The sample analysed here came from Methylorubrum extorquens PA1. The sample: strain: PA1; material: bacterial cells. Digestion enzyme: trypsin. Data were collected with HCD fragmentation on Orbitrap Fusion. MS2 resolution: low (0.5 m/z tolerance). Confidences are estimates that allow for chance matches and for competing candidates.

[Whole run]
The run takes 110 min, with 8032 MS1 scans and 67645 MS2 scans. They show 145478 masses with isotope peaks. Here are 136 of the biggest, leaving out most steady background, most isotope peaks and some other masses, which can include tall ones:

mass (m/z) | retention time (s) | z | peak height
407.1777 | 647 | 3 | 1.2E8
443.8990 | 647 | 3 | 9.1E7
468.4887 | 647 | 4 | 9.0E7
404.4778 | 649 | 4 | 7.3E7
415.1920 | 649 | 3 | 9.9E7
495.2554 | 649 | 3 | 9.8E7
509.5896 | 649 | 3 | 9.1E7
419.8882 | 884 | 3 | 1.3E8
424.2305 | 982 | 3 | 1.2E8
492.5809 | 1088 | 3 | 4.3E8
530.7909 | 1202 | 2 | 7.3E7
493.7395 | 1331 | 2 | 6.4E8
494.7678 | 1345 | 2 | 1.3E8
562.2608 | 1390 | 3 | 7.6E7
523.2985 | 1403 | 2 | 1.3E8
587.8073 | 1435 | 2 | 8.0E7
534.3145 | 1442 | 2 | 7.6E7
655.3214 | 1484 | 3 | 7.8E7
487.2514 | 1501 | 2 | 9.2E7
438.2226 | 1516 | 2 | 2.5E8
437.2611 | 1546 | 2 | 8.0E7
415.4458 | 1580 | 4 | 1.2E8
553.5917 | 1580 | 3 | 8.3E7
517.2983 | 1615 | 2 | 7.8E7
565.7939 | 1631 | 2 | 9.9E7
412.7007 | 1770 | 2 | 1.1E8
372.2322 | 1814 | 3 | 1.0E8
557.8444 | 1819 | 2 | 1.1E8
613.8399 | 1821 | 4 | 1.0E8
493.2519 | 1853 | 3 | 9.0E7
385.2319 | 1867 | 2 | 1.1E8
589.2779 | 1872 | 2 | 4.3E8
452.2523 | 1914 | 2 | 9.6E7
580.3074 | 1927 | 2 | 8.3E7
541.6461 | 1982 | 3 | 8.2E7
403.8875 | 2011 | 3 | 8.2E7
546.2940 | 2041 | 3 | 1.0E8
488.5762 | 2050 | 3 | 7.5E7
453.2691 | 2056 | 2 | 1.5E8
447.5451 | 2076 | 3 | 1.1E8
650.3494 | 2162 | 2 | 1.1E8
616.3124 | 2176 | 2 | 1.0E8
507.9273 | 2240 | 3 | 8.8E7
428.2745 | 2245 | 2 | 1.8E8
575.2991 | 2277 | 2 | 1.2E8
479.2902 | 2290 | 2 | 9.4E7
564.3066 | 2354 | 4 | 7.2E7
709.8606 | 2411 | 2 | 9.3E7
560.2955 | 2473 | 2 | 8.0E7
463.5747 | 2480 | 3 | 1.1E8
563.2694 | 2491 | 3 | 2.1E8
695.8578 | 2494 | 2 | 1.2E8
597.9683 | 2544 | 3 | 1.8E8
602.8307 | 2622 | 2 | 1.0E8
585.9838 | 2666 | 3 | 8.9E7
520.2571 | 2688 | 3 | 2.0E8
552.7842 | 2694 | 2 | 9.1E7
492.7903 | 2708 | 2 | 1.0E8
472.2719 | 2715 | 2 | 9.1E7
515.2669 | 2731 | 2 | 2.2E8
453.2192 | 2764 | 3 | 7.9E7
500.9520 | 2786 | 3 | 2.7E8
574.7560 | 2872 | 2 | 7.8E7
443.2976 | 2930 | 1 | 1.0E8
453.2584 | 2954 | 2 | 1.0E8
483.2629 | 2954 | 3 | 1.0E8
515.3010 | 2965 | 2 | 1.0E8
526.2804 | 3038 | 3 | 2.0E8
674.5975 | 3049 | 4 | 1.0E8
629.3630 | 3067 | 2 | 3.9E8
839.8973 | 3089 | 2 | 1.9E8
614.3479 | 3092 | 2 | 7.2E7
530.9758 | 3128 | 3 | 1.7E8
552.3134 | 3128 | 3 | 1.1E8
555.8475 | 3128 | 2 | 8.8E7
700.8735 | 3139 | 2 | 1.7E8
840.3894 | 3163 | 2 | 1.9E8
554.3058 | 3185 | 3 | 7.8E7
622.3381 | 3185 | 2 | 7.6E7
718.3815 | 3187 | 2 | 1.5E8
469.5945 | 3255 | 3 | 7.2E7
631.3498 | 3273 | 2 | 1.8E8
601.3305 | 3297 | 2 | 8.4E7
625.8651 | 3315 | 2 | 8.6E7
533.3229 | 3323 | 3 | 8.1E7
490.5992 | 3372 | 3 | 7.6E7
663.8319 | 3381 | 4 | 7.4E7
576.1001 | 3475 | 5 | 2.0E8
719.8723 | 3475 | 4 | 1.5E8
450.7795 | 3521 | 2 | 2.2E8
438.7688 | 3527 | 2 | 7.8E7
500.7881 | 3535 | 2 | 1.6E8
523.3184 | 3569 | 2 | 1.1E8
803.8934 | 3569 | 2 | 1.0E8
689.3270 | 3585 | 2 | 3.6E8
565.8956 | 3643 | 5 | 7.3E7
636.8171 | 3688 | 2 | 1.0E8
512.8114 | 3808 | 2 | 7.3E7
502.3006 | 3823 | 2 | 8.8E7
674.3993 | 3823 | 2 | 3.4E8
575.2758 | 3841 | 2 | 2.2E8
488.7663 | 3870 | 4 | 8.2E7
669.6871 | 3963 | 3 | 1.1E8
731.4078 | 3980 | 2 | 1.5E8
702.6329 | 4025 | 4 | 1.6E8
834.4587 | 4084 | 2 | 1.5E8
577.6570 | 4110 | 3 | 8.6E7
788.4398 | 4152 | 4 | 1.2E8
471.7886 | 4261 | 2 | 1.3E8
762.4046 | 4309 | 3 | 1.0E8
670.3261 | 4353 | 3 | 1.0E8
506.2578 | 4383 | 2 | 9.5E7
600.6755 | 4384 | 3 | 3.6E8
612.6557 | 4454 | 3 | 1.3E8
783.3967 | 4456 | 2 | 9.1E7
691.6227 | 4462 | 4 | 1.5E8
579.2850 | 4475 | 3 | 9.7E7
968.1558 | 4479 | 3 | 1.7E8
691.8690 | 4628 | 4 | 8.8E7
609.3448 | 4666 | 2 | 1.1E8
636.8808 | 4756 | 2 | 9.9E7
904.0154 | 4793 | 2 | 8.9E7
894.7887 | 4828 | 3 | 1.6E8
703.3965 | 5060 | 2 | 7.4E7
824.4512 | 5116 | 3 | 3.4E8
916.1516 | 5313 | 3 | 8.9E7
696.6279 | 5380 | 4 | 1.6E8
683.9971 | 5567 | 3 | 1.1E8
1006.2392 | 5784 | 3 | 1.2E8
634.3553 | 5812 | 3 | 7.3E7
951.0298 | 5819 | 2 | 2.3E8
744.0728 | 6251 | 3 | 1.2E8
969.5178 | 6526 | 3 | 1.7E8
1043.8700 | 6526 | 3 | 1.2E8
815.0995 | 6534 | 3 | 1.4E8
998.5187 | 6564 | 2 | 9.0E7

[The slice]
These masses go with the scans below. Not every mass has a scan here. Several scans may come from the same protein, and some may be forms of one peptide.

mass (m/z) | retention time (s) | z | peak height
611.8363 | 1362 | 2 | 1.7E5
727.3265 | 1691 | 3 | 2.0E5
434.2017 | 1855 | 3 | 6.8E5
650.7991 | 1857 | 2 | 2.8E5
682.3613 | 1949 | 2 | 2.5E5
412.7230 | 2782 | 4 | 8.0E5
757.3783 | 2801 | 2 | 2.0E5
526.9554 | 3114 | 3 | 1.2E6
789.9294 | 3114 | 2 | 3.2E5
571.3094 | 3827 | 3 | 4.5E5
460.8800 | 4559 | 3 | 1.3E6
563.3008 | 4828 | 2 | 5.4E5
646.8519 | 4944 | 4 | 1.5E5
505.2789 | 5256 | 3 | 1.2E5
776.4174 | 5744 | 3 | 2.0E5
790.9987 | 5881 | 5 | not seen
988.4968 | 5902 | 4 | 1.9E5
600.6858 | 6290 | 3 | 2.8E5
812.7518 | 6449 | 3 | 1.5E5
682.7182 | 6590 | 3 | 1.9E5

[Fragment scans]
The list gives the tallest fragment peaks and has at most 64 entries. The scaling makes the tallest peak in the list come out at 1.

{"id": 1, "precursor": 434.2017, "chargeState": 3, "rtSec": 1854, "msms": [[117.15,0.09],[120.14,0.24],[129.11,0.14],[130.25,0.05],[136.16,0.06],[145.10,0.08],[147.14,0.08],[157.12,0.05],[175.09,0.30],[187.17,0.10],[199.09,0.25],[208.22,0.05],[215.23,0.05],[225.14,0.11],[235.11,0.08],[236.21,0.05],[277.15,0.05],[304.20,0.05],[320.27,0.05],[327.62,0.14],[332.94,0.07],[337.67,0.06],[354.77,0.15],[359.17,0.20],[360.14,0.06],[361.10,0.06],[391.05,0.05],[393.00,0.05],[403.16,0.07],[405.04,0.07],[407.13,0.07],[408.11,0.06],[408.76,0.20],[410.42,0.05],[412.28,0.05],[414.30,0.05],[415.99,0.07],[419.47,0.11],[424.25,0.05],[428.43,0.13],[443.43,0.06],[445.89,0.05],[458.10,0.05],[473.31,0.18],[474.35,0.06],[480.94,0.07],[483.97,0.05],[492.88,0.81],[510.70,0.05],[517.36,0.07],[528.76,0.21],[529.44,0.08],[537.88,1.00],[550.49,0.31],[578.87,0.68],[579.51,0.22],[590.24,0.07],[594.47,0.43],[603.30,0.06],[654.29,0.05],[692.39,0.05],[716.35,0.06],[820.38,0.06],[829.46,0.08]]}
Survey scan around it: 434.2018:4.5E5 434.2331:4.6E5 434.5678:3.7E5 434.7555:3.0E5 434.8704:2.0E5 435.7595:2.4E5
Peak identities: 175.09 [y1]; 354.77 [y5++]; 419.47 [y6++]; 492.88 [y7++]; 550.49 [y8++]; 578.87 [y9++]; 145.10 [b2]; 157.12 [y1-H2O]; 117.15 [a2]; 428.43 [p-H2O+++]; 120.14 [Imm-F]
Peptide matches:
  GSGDFETFRER | 0.99
From: Phosphoenolpyruvate carboxylase (TK0001_0777, A0A2N9AJ52, Methylorubrum extorquens)

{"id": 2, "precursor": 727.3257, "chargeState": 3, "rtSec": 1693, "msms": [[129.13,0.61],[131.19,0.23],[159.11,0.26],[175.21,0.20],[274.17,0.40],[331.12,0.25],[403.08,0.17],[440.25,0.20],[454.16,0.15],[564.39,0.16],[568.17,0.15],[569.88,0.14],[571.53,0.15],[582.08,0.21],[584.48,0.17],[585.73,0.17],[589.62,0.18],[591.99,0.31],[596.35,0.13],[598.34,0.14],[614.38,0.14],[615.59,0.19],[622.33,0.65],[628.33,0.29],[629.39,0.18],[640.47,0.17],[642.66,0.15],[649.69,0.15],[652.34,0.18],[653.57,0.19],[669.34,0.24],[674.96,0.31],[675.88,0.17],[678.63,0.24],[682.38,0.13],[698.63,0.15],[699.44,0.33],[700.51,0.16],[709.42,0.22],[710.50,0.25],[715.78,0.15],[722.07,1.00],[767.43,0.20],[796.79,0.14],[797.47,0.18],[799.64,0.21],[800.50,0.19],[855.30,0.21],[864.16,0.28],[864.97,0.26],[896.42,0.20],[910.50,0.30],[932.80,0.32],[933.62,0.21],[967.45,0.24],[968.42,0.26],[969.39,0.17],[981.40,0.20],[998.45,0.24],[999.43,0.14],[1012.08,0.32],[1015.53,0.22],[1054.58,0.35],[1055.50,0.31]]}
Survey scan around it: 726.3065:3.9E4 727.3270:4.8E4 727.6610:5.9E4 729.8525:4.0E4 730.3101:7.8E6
Peak identities: 175.21 [y1]; 274.17 [y2]; 767.43 [y6]; 896.42 [y7]; 967.45 [y8]; 1054.58 [y9]; 591.99 [y10++]; 864.16 [y15++]; 932.80 [y16++]; 968.42 [y17++]; 674.96 [y18+++]; 454.16 [b5]; 998.45 [b10]; 598.34 [b12-H2O++]; 131.19 [a2]; 622.33 [b7-H2O or y16+++]; 999.43 [b10 13C]
Peptide matches:
  SASAHEGGWDKSAENSYEVR | 0.99
From: D-3-phosphoglycerate dehydrogenase (BK022_16660, A0A1S1P408, Methylorubrum extorquens)

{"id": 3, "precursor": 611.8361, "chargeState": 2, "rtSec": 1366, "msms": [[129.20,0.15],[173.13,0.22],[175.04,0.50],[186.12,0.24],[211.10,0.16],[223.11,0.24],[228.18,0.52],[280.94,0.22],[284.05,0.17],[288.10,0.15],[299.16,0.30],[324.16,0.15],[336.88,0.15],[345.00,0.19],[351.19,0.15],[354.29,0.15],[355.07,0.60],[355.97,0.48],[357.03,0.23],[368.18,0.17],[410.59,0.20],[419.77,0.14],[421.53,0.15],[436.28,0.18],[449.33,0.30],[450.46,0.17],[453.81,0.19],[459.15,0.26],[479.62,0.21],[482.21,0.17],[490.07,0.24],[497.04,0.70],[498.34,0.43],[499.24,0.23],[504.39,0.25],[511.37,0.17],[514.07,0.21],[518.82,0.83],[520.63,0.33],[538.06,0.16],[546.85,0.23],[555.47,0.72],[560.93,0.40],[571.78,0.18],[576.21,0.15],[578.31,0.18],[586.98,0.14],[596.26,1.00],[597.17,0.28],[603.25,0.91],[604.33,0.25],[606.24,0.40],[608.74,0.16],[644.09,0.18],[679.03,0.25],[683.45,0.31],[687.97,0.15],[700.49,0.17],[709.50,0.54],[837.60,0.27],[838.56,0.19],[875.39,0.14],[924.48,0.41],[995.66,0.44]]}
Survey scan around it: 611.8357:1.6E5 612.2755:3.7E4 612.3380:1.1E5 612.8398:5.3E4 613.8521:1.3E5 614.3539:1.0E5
Peak identities: 175.04 [y1]; 345.00 [y3]; 459.15 [y4]; 596.26 [y5]; 709.50 [y6]; 355.07 [y6++]; 837.60 [y7]; 924.48 [y8]; 995.66 [y9]; 498.34 [y9++]; 555.47 [y10++]; 228.18 [b2]; 299.16 [b3]; 514.07 [b5]; 211.10 [b2-NH3]; 368.18 [b4-H2O]; 603.25 [p-H2O++]; 597.17 [y5 13C]
Peptide matches:
  LNASQIHNAVR | 0.99
From: Phosphoenolpyruvate carboxylase (TK0001_0777, A0A2N9AJ52, Methylorubrum extorquens)

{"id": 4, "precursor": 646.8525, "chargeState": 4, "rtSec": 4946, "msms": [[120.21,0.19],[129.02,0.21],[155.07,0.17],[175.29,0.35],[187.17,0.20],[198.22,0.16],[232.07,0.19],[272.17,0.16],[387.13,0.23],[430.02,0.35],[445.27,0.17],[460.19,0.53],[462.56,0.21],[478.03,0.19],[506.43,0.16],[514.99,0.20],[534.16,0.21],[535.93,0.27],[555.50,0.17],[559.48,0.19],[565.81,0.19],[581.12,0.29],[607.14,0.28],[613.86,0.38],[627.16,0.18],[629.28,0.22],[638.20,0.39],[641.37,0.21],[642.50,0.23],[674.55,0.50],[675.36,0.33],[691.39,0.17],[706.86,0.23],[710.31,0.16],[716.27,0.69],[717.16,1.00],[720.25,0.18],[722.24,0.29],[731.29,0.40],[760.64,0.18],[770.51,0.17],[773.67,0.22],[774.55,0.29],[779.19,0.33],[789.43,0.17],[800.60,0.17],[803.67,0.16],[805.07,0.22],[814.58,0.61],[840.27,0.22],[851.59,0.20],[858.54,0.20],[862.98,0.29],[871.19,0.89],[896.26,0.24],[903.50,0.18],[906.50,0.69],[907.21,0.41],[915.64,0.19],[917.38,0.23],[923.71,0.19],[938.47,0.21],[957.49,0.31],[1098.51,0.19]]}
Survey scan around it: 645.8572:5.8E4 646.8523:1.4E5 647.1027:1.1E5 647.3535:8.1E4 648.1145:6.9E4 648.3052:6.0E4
Peak identities: 175.29 [y1]; 460.19 [y4]; 674.55 [y6]; 773.67 [y7]; 957.49 [y9]; 638.20 [y17+++]; 387.13 [b3]; 917.38 [b8]; 716.27 [b12++]; 478.03 [b12+++]; 814.58 [b14++]; 871.19 [b15++]; 906.50 [b16++]; 1098.51 [b20++]; 581.12 [b15+++ or b10++]; 642.50 [p-H2O++++]; 120.21 [Imm-F]
Peptide matches:
  TREQASEDPFRNPVLAVTLAITR | 0.99
From: Phosphoenolpyruvate carboxylase (TK0001_0777, A0A2N9AJ52, Methylorubrum extorquens)

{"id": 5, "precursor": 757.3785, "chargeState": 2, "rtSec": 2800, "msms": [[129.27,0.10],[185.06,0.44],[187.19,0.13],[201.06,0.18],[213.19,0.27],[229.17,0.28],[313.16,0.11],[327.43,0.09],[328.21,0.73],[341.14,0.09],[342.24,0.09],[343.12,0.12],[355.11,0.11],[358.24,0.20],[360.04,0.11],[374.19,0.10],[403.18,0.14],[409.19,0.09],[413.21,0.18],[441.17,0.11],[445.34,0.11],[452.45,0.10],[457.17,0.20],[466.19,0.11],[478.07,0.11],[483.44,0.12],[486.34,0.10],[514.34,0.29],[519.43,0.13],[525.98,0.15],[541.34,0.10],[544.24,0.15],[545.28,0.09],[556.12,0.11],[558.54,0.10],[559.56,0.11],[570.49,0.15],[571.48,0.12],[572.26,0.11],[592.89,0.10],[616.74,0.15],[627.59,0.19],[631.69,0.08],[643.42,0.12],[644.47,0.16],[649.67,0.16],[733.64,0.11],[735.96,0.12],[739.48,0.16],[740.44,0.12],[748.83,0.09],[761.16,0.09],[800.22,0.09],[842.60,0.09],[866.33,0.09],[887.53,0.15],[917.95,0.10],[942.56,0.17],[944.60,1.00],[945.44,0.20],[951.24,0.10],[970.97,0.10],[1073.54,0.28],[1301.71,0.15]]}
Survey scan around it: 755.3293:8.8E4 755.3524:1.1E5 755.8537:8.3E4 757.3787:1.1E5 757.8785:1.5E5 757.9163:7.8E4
Peak identities: 374.19 [y3]; 445.34 [y4]; 887.53 [y8]; 944.60 [y9]; 1073.54 [y10]; 1301.71 [y12]; 213.19 [b2]; 328.21 [b3]; 441.17 [b4]; 570.49 [b5]; 627.59 [b6]; 643.42 [y6-H2O]; 644.47 [y6-NH3]; 185.06 [a2]; 945.44 [y9 13C]
Peptide matches:
  VIDLEGEPTDAAQR | 0.99
From: Phosphoenolpyruvate carboxylase (TK0001_0777, A0A2N9AJ52, Methylorubrum extorquens)

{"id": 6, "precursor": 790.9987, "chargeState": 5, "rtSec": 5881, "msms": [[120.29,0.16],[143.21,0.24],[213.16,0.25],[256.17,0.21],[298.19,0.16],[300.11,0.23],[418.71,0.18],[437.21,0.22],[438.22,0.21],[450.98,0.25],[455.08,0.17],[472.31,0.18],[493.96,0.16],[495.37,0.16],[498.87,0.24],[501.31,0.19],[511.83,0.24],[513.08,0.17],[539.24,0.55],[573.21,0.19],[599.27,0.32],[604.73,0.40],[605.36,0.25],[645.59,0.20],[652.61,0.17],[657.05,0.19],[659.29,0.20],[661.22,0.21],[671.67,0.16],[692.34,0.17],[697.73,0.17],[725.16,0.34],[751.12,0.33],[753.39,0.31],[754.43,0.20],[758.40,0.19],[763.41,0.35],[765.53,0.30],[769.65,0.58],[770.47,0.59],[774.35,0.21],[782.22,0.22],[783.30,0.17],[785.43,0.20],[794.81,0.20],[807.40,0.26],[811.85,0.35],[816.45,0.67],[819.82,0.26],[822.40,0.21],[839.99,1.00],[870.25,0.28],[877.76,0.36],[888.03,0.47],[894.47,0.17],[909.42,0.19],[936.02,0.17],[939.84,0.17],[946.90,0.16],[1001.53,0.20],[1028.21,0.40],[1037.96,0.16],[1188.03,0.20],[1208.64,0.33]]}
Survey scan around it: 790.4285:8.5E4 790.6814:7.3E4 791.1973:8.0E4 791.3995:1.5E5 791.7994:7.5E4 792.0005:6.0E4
Peak identities: 763.41 [y7]; 450.98 [y8++]; 1001.53 [y9]; 501.31 [y9++]; 657.05 [y12++]; 888.03 [y16++]; 692.34 [y19+++]; 725.16 [y20+++]; 1188.03 [y22++]; 816.45 [y23+++]; 839.99 [y24+++]; 877.76 [y25+++]; 539.24 [b5]; 822.40 [b8]; 909.42 [b9]; 511.83 [b10++]; 1208.64 [b12]; 604.73 [b12++]; 753.39 [b15++]; 939.84 [b19++]; 1037.96 [y19++ or y30-H2O+++]
Peptide matches:
  HGNTEPADSLDALLAASDVVSLHVPETPLTHGLMSAER | 0.99
From: D-3-phosphoglycerate dehydrogenase (BK022_16660, A0A1S1P408, Methylorubrum extorquens)

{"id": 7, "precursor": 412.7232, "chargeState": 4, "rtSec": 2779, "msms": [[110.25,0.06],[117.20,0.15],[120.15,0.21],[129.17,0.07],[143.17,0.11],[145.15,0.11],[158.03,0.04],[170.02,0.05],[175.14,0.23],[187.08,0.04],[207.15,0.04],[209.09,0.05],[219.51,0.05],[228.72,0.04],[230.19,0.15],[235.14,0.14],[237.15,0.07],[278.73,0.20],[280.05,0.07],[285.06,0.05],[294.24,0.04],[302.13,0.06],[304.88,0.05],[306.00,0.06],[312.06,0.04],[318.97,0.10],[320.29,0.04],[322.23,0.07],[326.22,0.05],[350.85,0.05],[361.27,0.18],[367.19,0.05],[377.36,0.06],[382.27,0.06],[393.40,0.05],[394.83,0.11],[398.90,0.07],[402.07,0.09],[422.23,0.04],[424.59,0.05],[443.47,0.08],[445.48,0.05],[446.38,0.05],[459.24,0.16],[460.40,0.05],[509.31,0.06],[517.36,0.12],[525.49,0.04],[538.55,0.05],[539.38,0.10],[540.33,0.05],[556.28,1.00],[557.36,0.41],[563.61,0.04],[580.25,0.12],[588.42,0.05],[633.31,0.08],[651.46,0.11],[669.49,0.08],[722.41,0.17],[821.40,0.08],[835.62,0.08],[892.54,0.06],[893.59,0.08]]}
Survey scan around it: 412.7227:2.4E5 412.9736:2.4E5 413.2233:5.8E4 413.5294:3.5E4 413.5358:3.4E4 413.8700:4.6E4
Peak identities: 175.14 [y1]; 322.23 [y2]; 459.24 [y3]; 556.28 [y4]; 278.73 [y4++]; 669.49 [y5]; 145.15 [b2]; 539.38 [y4-NH3]; 722.41 [y6-H2O]; 382.27 [b5-H2O]; 117.20 [a2]; 230.19 [a3 or y3++]; 651.46 [y5-H2O or y12-H2O++]; 120.15 [Imm-F]; 460.40 [y3 13C]; 557.36 [y4 13C]
Peptide matches:
  SGIAAHGLSNALPHFR | 0.90
From: Phosphoenolpyruvate carboxylase (TK0001_0777, A0A2N9AJ52, Methylorubrum extorquens)

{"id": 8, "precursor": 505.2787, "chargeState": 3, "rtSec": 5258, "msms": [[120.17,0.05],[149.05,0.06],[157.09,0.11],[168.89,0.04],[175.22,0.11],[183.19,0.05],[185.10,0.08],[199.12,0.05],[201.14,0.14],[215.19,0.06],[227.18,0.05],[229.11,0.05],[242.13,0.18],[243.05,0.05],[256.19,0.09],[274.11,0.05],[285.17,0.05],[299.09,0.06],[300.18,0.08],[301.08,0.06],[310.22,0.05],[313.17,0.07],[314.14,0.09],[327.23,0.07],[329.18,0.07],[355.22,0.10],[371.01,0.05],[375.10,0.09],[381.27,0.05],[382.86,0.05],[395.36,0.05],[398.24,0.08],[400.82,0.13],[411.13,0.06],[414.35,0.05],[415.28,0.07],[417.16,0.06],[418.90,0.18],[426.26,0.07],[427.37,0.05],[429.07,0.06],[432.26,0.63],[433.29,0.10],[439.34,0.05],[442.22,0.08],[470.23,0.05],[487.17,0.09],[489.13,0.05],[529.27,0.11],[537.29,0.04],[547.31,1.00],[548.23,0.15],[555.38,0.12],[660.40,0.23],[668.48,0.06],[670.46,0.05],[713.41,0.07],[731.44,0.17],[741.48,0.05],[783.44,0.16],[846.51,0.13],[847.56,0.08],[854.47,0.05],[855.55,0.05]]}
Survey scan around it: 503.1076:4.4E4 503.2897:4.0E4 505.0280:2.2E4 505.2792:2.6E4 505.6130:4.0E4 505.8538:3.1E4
Peak identities: 175.22 [y1]; 432.26 [y4]; 547.31 [y5]; 660.40 [y6]; 731.44 [y7]; 846.51 [y8]; 242.13 [b3]; 355.22 [b4]; 426.26 [b5]; 555.38 [b6]; 668.48 [b7]; 783.44 [b8]; 854.47 [b9]; 670.46 [b14++]; 157.09 [y1-H2O]; 256.19 [y2-H2O]; 529.27 [y5-H2O]; 537.29 [b6-H2O]; 418.90 [b9-H2O++]; 433.29 [y4 13C]; 548.23 [y5 13C]; 847.56 [y8 13C]
Peptide matches:
  AGILAELDAIDGTVR | 0.99
From: D-3-phosphoglycerate dehydrogenase (BK022_16660, A0A1S1P408, Methylorubrum extorquens)

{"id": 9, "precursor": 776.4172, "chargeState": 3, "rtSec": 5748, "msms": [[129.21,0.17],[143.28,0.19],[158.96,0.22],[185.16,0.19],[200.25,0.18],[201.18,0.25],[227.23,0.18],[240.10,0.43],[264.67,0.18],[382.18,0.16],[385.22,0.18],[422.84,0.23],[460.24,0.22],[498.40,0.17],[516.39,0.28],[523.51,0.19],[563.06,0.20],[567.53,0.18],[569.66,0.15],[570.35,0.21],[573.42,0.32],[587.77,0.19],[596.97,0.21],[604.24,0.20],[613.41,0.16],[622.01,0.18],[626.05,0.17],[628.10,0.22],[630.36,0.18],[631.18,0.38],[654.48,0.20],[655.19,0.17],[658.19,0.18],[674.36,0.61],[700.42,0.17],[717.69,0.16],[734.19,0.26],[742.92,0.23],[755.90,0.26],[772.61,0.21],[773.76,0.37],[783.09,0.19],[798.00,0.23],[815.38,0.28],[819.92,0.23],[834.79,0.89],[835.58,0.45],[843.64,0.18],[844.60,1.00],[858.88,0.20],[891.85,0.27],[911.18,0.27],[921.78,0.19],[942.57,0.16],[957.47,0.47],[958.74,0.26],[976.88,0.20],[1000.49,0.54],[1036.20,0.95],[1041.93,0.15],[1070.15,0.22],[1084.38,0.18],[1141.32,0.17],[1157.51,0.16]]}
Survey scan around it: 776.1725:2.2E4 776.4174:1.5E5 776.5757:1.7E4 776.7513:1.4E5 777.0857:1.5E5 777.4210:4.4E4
Relative to scan 4, this peptide measures about 257.15 Da lighter. Recurring here: that scan's y4, y6, y7 and y9. Shifted by that mass, divided by the ion's charge: that scan's b12++ to 587.77 (b10++ here).
Peak identities: 460.24 [y4]; 573.42 [y5]; 674.36 [y6]; 773.76 [y7]; 844.60 [y8]; 422.84 [y8++]; 957.47 [y9]; 834.79 [y15++]; 1000.49 [y18++]; 587.77 [b10++]; 240.10 [b2-H2O]
Peptide matches:
  EQASEDPFRNPVLAVTLAITR | 0.99
From: Phosphoenolpyruvate carboxylase (TK0001_0777, A0A2N9AJ52, Methylorubrum extorquens)

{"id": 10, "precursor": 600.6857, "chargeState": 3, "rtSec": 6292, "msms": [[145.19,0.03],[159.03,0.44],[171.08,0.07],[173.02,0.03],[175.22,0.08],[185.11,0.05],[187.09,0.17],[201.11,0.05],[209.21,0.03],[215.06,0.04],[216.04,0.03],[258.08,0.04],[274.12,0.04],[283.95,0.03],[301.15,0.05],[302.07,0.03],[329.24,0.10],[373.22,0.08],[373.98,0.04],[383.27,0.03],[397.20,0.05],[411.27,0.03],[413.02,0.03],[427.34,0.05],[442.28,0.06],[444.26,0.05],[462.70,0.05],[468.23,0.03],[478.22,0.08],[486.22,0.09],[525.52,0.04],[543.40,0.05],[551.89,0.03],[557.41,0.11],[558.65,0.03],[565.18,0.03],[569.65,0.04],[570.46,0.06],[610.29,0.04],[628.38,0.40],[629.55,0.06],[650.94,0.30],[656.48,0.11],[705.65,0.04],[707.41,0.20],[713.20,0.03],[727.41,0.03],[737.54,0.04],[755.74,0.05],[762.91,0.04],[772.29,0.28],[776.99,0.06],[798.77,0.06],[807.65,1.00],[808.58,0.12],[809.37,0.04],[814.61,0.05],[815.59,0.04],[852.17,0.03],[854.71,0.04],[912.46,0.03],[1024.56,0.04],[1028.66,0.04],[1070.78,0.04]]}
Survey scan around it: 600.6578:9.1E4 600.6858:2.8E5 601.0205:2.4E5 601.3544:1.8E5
Peak identities: 175.22 [y1]; 444.26 [y3]; 557.41 [y4]; 650.94 [y11++]; 707.41 [y12++]; 772.29 [y13++]; 807.65 [y14++]; 187.09 [b2]; 258.08 [b3]; 427.34 [y3-NH3]; 159.03 [a2]
Peptide matches:
  SVAELTIGEIVMLLRR | 0.99
From: D-3-phosphoglycerate dehydrogenase (BK022_16660, A0A1S1P408, Methylorubrum extorquens)

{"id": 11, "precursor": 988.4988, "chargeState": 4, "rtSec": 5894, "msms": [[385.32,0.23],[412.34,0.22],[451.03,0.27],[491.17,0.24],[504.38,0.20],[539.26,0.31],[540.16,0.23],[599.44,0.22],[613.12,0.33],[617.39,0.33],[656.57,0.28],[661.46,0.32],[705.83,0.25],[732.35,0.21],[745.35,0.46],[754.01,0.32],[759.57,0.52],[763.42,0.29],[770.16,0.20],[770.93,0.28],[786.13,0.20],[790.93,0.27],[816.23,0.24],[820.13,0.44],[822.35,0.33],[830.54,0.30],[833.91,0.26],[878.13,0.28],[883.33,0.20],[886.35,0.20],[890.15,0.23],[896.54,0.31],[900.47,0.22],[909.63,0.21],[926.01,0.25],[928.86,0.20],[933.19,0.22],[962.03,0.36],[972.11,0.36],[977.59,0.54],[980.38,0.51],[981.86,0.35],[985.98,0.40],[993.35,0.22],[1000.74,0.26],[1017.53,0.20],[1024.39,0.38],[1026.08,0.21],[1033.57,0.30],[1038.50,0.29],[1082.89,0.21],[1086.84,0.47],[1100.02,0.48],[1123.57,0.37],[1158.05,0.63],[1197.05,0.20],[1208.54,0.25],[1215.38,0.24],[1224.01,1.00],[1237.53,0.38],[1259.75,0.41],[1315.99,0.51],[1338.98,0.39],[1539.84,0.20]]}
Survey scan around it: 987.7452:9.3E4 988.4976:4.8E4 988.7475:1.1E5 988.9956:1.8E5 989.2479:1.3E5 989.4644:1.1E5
The same neutral mass as scan 6, in a different charge state and at about the same time. Shared peaks include that scan's b5, b8, b12, y7, y8++ and y23+++.
Peak identities: 763.42 [y7]; 900.47 [y8]; 451.03 [y8++]; 770.16 [y14++]; 1086.84 [y20++]; 1224.01 [y23++]; 816.23 [y23+++]; 1315.99 [y25++]; 977.59 [y28+++]; 539.26 [b5]; 822.35 [b8]; 1208.54 [b12]; 661.46 [b13++]; 890.15 [b18++]; 1158.05 [b23++]; 883.33 [y8-NH3]
Peptide matches:
  HGNTEPADSLDALLAASDVVSLHVPETPLTHGLMSAER | 0.90
From: D-3-phosphoglycerate dehydrogenase (BK022_16660, A0A1S1P408, Methylorubrum extorquens)

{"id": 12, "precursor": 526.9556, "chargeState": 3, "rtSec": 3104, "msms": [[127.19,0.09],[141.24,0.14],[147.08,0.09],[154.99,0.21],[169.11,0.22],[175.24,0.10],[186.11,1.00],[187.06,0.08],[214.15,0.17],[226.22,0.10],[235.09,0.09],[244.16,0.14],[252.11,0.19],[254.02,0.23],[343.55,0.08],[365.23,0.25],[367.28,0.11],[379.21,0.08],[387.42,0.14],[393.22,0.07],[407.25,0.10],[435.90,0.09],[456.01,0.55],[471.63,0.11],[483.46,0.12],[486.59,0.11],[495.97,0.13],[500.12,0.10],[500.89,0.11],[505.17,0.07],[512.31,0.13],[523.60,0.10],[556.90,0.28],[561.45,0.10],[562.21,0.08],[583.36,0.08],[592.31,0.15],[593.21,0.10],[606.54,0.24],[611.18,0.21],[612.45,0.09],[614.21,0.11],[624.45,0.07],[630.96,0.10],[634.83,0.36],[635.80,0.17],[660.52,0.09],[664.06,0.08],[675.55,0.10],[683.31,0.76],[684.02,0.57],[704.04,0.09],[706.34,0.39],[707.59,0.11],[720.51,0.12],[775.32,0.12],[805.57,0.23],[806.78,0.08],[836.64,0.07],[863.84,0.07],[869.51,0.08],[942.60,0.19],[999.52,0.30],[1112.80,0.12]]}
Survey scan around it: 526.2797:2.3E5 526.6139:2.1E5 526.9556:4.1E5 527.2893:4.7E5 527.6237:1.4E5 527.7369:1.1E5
Peak identities: 175.24 [y1]; 393.22 [y3]; 592.31 [y5]; 706.34 [y6]; 805.57 [y7]; 942.60 [y8]; 471.63 [y8++]; 999.52 [y9]; 556.90 [y10++]; 606.54 [y11++]; 634.83 [y12++]; 683.31 [y13++]; 456.01 [y13+++]; 214.15 [b2]; 186.11 [a2]
Peptide matches:
  NVPGVLGHVNQAFAR | 0.99
From: D-3-phosphoglycerate dehydrogenase (BK022_16660, A0A1S1P408, Methylorubrum extorquens)

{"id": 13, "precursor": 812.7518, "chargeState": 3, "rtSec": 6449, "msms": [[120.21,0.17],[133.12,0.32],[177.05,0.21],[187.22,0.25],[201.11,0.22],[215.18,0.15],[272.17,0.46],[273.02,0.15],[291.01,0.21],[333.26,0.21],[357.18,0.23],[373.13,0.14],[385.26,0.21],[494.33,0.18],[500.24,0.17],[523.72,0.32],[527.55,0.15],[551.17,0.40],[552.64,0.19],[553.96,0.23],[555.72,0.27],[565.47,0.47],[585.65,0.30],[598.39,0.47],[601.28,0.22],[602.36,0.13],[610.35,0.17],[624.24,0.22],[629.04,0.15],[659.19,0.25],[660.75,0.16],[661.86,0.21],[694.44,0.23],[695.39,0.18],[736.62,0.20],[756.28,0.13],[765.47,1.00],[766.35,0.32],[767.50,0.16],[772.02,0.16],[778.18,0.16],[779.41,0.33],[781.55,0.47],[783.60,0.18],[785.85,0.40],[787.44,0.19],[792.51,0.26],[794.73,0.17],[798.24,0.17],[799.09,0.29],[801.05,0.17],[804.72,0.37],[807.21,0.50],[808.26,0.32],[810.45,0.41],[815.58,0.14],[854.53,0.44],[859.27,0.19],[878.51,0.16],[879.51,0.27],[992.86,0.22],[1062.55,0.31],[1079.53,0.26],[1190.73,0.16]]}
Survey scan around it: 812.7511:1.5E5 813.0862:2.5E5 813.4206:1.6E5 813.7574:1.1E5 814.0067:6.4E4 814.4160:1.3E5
Peak identities: 494.33 [y4]; 565.47 [y5]; 694.44 [y6]; 765.47 [y7]; 878.51 [y8]; 1079.53 [y10]; 660.75 [y12++]; 781.55 [y15++]; 215.18 [b2]; 272.17 [b3]; 385.26 [b4]; 187.22 [a2]; 807.21 [p-H2O+++]; 766.35 [y7 13C]
Peptide matches:
  TLGIVGYGNIGAQLSNLAEAMGMR | 0.99
From: D-3-phosphoglycerate dehydrogenase (BK022_16660, A0A1S1P408, Methylorubrum extorquens)

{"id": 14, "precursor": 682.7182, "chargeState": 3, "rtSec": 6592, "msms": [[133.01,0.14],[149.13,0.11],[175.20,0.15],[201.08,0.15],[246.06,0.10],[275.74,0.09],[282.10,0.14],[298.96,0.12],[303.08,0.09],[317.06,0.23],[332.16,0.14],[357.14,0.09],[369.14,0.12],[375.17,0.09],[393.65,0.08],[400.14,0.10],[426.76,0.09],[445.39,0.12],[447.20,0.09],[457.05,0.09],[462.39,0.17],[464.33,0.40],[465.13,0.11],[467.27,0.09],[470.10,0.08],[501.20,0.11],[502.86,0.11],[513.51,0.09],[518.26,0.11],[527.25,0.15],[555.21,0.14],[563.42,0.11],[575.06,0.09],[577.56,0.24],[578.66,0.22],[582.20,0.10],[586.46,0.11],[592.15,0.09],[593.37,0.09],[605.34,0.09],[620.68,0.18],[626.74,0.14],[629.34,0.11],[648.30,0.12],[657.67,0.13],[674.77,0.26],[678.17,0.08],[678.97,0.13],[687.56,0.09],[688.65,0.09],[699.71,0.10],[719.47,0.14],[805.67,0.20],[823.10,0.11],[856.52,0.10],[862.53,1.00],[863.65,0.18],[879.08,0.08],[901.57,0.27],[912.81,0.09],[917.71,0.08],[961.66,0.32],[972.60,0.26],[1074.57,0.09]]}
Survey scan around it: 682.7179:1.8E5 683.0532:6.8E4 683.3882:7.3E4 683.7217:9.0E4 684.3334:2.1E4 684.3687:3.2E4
Peak identities: 175.20 [y1]; 464.33 [y4]; 577.56 [y5]; 805.67 [y7]; 862.53 [y8]; 961.66 [y9]; 445.39 [b4]; 901.57 [b9]; 972.60 [b10]; 678.97 [b14++]; 863.65 [y8 13C]
Peptide matches:
  IAFLGGQVDAIVGDLIFAAR | 0.99
From: Putative ABC transporter subunit A (abcA, P71506, Methylorubrum extorquens)

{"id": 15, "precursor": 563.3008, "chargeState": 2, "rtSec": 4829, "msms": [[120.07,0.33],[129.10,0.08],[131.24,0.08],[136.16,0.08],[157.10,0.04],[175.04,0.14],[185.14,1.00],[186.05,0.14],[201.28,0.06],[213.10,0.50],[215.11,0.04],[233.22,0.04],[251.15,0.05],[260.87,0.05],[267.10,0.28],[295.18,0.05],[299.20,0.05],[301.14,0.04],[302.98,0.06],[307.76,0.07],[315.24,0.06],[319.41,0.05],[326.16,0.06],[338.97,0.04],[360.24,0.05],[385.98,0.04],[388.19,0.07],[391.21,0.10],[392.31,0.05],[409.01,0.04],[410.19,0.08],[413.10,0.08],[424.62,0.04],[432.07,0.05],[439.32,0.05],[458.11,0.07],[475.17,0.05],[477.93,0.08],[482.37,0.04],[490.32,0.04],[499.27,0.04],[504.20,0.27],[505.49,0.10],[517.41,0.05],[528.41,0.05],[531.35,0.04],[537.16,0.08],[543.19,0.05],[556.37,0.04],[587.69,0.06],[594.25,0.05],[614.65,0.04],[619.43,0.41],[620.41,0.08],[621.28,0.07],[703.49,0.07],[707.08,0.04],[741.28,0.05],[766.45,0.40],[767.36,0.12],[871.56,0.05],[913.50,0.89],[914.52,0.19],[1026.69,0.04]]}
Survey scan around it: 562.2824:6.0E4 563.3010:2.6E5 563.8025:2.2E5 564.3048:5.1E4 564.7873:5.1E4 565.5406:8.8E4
Peak identities: 175.04 [y1]; 391.21 [y3]; 504.20 [y4]; 619.43 [y5]; 766.45 [y6]; 913.50 [y7]; 213.10 [b2]; 360.24 [b3]; 157.10 [y1-H2O]; 185.14 [a2]; 120.07 [Imm-F]; 620.41 [y5 13C]; 767.36 [y6 13C]; 914.52 [y7 13C]
Peptide matches:
  VIFFDLTDR | 0.99
From: D-3-phosphoglycerate dehydrogenase (BK022_16660, A0A1S1P408, Methylorubrum extorquens)

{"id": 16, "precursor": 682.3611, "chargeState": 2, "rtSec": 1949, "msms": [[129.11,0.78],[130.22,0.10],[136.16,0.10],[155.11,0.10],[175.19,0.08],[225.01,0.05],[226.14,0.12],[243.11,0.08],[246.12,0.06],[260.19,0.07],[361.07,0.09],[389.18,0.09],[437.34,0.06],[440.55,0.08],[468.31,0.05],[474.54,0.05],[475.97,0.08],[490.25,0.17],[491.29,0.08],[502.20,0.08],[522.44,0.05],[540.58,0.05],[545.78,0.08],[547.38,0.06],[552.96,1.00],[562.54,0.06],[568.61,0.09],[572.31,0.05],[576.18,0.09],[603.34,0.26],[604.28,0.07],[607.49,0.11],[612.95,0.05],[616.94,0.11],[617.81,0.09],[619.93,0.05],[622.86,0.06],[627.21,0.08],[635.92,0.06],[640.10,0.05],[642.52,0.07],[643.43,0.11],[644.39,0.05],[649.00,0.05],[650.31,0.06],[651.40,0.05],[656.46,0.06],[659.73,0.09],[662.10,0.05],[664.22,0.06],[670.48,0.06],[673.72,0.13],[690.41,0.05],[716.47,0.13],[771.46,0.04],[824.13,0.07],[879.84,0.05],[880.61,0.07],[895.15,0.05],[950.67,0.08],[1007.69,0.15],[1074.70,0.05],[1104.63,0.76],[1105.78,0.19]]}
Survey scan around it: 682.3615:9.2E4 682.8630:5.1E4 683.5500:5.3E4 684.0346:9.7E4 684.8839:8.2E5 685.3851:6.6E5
Peak identities: 175.19 [y1]; 490.25 [y4]; 603.34 [y5]; 716.47 [y6]; 440.55 [y7++]; 950.67 [y8]; 475.97 [y8++]; 1007.69 [y9]; 1104.63 [y10]; 552.96 [y10++]; 616.94 [y11++]; 260.19 [b2]; 243.11 [b2-NH3]; 468.31 [b5-NH3]; 1074.70 [a10]; 673.72 [p-H2O++]; 136.16 [Imm-Y]; 491.29 [y4 13C]; 604.28 [y5 13C]; 1105.78 [y10 13C]
Peptide matches:
  MKPGAYLINNSR | 0.99
From: D-3-phosphoglycerate dehydrogenase (BK022_16660, A0A1S1P408, Methylorubrum extorquens)

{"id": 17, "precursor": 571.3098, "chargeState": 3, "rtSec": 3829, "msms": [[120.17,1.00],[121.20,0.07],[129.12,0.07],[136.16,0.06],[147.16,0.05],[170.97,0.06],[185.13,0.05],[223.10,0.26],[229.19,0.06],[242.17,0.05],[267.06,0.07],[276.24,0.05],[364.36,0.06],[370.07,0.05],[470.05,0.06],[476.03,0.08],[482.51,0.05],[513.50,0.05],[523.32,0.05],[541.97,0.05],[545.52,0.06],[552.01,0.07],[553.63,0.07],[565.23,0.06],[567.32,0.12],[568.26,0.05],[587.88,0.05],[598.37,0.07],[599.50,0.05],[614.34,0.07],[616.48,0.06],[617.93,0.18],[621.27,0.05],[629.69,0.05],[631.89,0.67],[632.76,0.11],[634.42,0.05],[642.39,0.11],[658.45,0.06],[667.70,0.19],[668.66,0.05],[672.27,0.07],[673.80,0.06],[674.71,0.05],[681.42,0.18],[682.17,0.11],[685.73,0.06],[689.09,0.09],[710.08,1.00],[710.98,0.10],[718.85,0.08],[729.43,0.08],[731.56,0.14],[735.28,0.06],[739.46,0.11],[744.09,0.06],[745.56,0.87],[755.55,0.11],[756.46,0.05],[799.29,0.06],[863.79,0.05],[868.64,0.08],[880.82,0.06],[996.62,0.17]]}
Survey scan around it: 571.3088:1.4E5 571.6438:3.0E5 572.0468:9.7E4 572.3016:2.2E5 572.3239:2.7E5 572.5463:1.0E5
Peak identities: 223.10 [y2]; 642.39 [b6]; 755.55 [b7]; 868.64 [b8]; 996.62 [b9]; 631.89 [b11++]; 681.42 [b12++]; 710.08 [b13++]; 745.56 [b14++]; 567.32 [b10++ or b5-H2O]; 120.17 [Imm-F]; 756.46 [b7 13C]
Peptide matches:
  VREISGIIQHEVGAFG | 0.99
From: Phosphoenolpyruvate carboxylase (TK0001_0777, A0A2N9AJ52, Methylorubrum extorquens)

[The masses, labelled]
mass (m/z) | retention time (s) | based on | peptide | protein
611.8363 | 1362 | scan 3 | LNASQIHNAVR | Phosphoenolpyruvate carboxylase (A0A2N9AJ52)
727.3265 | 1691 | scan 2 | SASAHEGGWDKSAENSYEVR | D-3-phosphoglycerate dehydrogenase (A0A1S1P408)
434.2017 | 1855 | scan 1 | GSGDFETFRER | Phosphoenolpyruvate carboxylase (A0A2N9AJ52)
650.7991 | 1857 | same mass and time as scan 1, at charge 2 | GSGDFETFRER | Phosphoenolpyruvate carboxylase (A0A2N9AJ52)
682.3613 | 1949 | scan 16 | MKPGAYLINNSR | D-3-phosphoglycerate dehydrogenase (A0A1S1P408)
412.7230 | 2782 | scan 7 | SGIAAHGLSNALPHFR | Phosphoenolpyruvate carboxylase (A0A2N9AJ52)
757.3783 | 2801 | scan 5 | VIDLEGEPTDAAQR | Phosphoenolpyruvate carboxylase (A0A2N9AJ52)
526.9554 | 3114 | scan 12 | NVPGVLGHVNQAFAR | D-3-phosphoglycerate dehydrogenase (A0A1S1P408)
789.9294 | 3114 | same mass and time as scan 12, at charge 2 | NVPGVLGHVNQAFAR | D-3-phosphoglycerate dehydrogenase (A0A1S1P408)
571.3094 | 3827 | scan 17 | VREISGIIQHEVGAFG | Phosphoenolpyruvate carboxylase (A0A2N9AJ52)
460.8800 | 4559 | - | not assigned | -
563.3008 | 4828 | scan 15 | VIFFDLTDR | D-3-phosphoglycerate dehydrogenase (A0A1S1P408)
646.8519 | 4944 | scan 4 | TREQASEDPFRNPVLAVTLAITR | Phosphoenolpyruvate carboxylase (A0A2N9AJ52)
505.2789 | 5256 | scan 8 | AGILAELDAIDGTVR | D-3-phosphoglycerate dehydrogenase (A0A1S1P408)
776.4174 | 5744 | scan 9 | EQASEDPFRNPVLAVTLAITR | Phosphoenolpyruvate carboxylase (A0A2N9AJ52)
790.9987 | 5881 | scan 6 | HGNTEPADSLDALLAASDVVSLHVPETPLTHGLMSAER | D-3-phosphoglycerate dehydrogenase (A0A1S1P408)
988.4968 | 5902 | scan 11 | HGNTEPADSLDALLAASDVVSLHVPETPLTHGLMSAER | D-3-phosphoglycerate dehydrogenase (A0A1S1P408)
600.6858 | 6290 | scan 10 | SVAELTIGEIVMLLRR | D-3-phosphoglycerate dehydrogenase (A0A1S1P408)
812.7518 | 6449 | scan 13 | TLGIVGYGNIGAQLSNLAEAMGMR | D-3-phosphoglycerate dehydrogenase (A0A1S1P408)
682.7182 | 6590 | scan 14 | IAFLGGQVDAIVGDLIFAAR | abcA

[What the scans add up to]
- Scans 1, 3, 4, 5, 7, 9 and 17: 7 peptides of Phosphoenolpyruvate carboxylase (TK0001_0777, A0A2N9AJ52, Methylorubrum extorquens). These scans cover residues 45-67, 130-140, 368-394, 396-409 and 968-983 of its 983 residues.
- Scans 2, 6, 8, 10, 11, 12, 13, 15 and 16: 8 peptides of D-3-phosphoglycerate dehydrogenase (BK022_16660, A0A1S1P408, Methylorubrum extorquens). These scans cover residues 112-127, 132-151, 154-186, 189-226, 230-241, 348-362 and 393-407 of its 416 residues.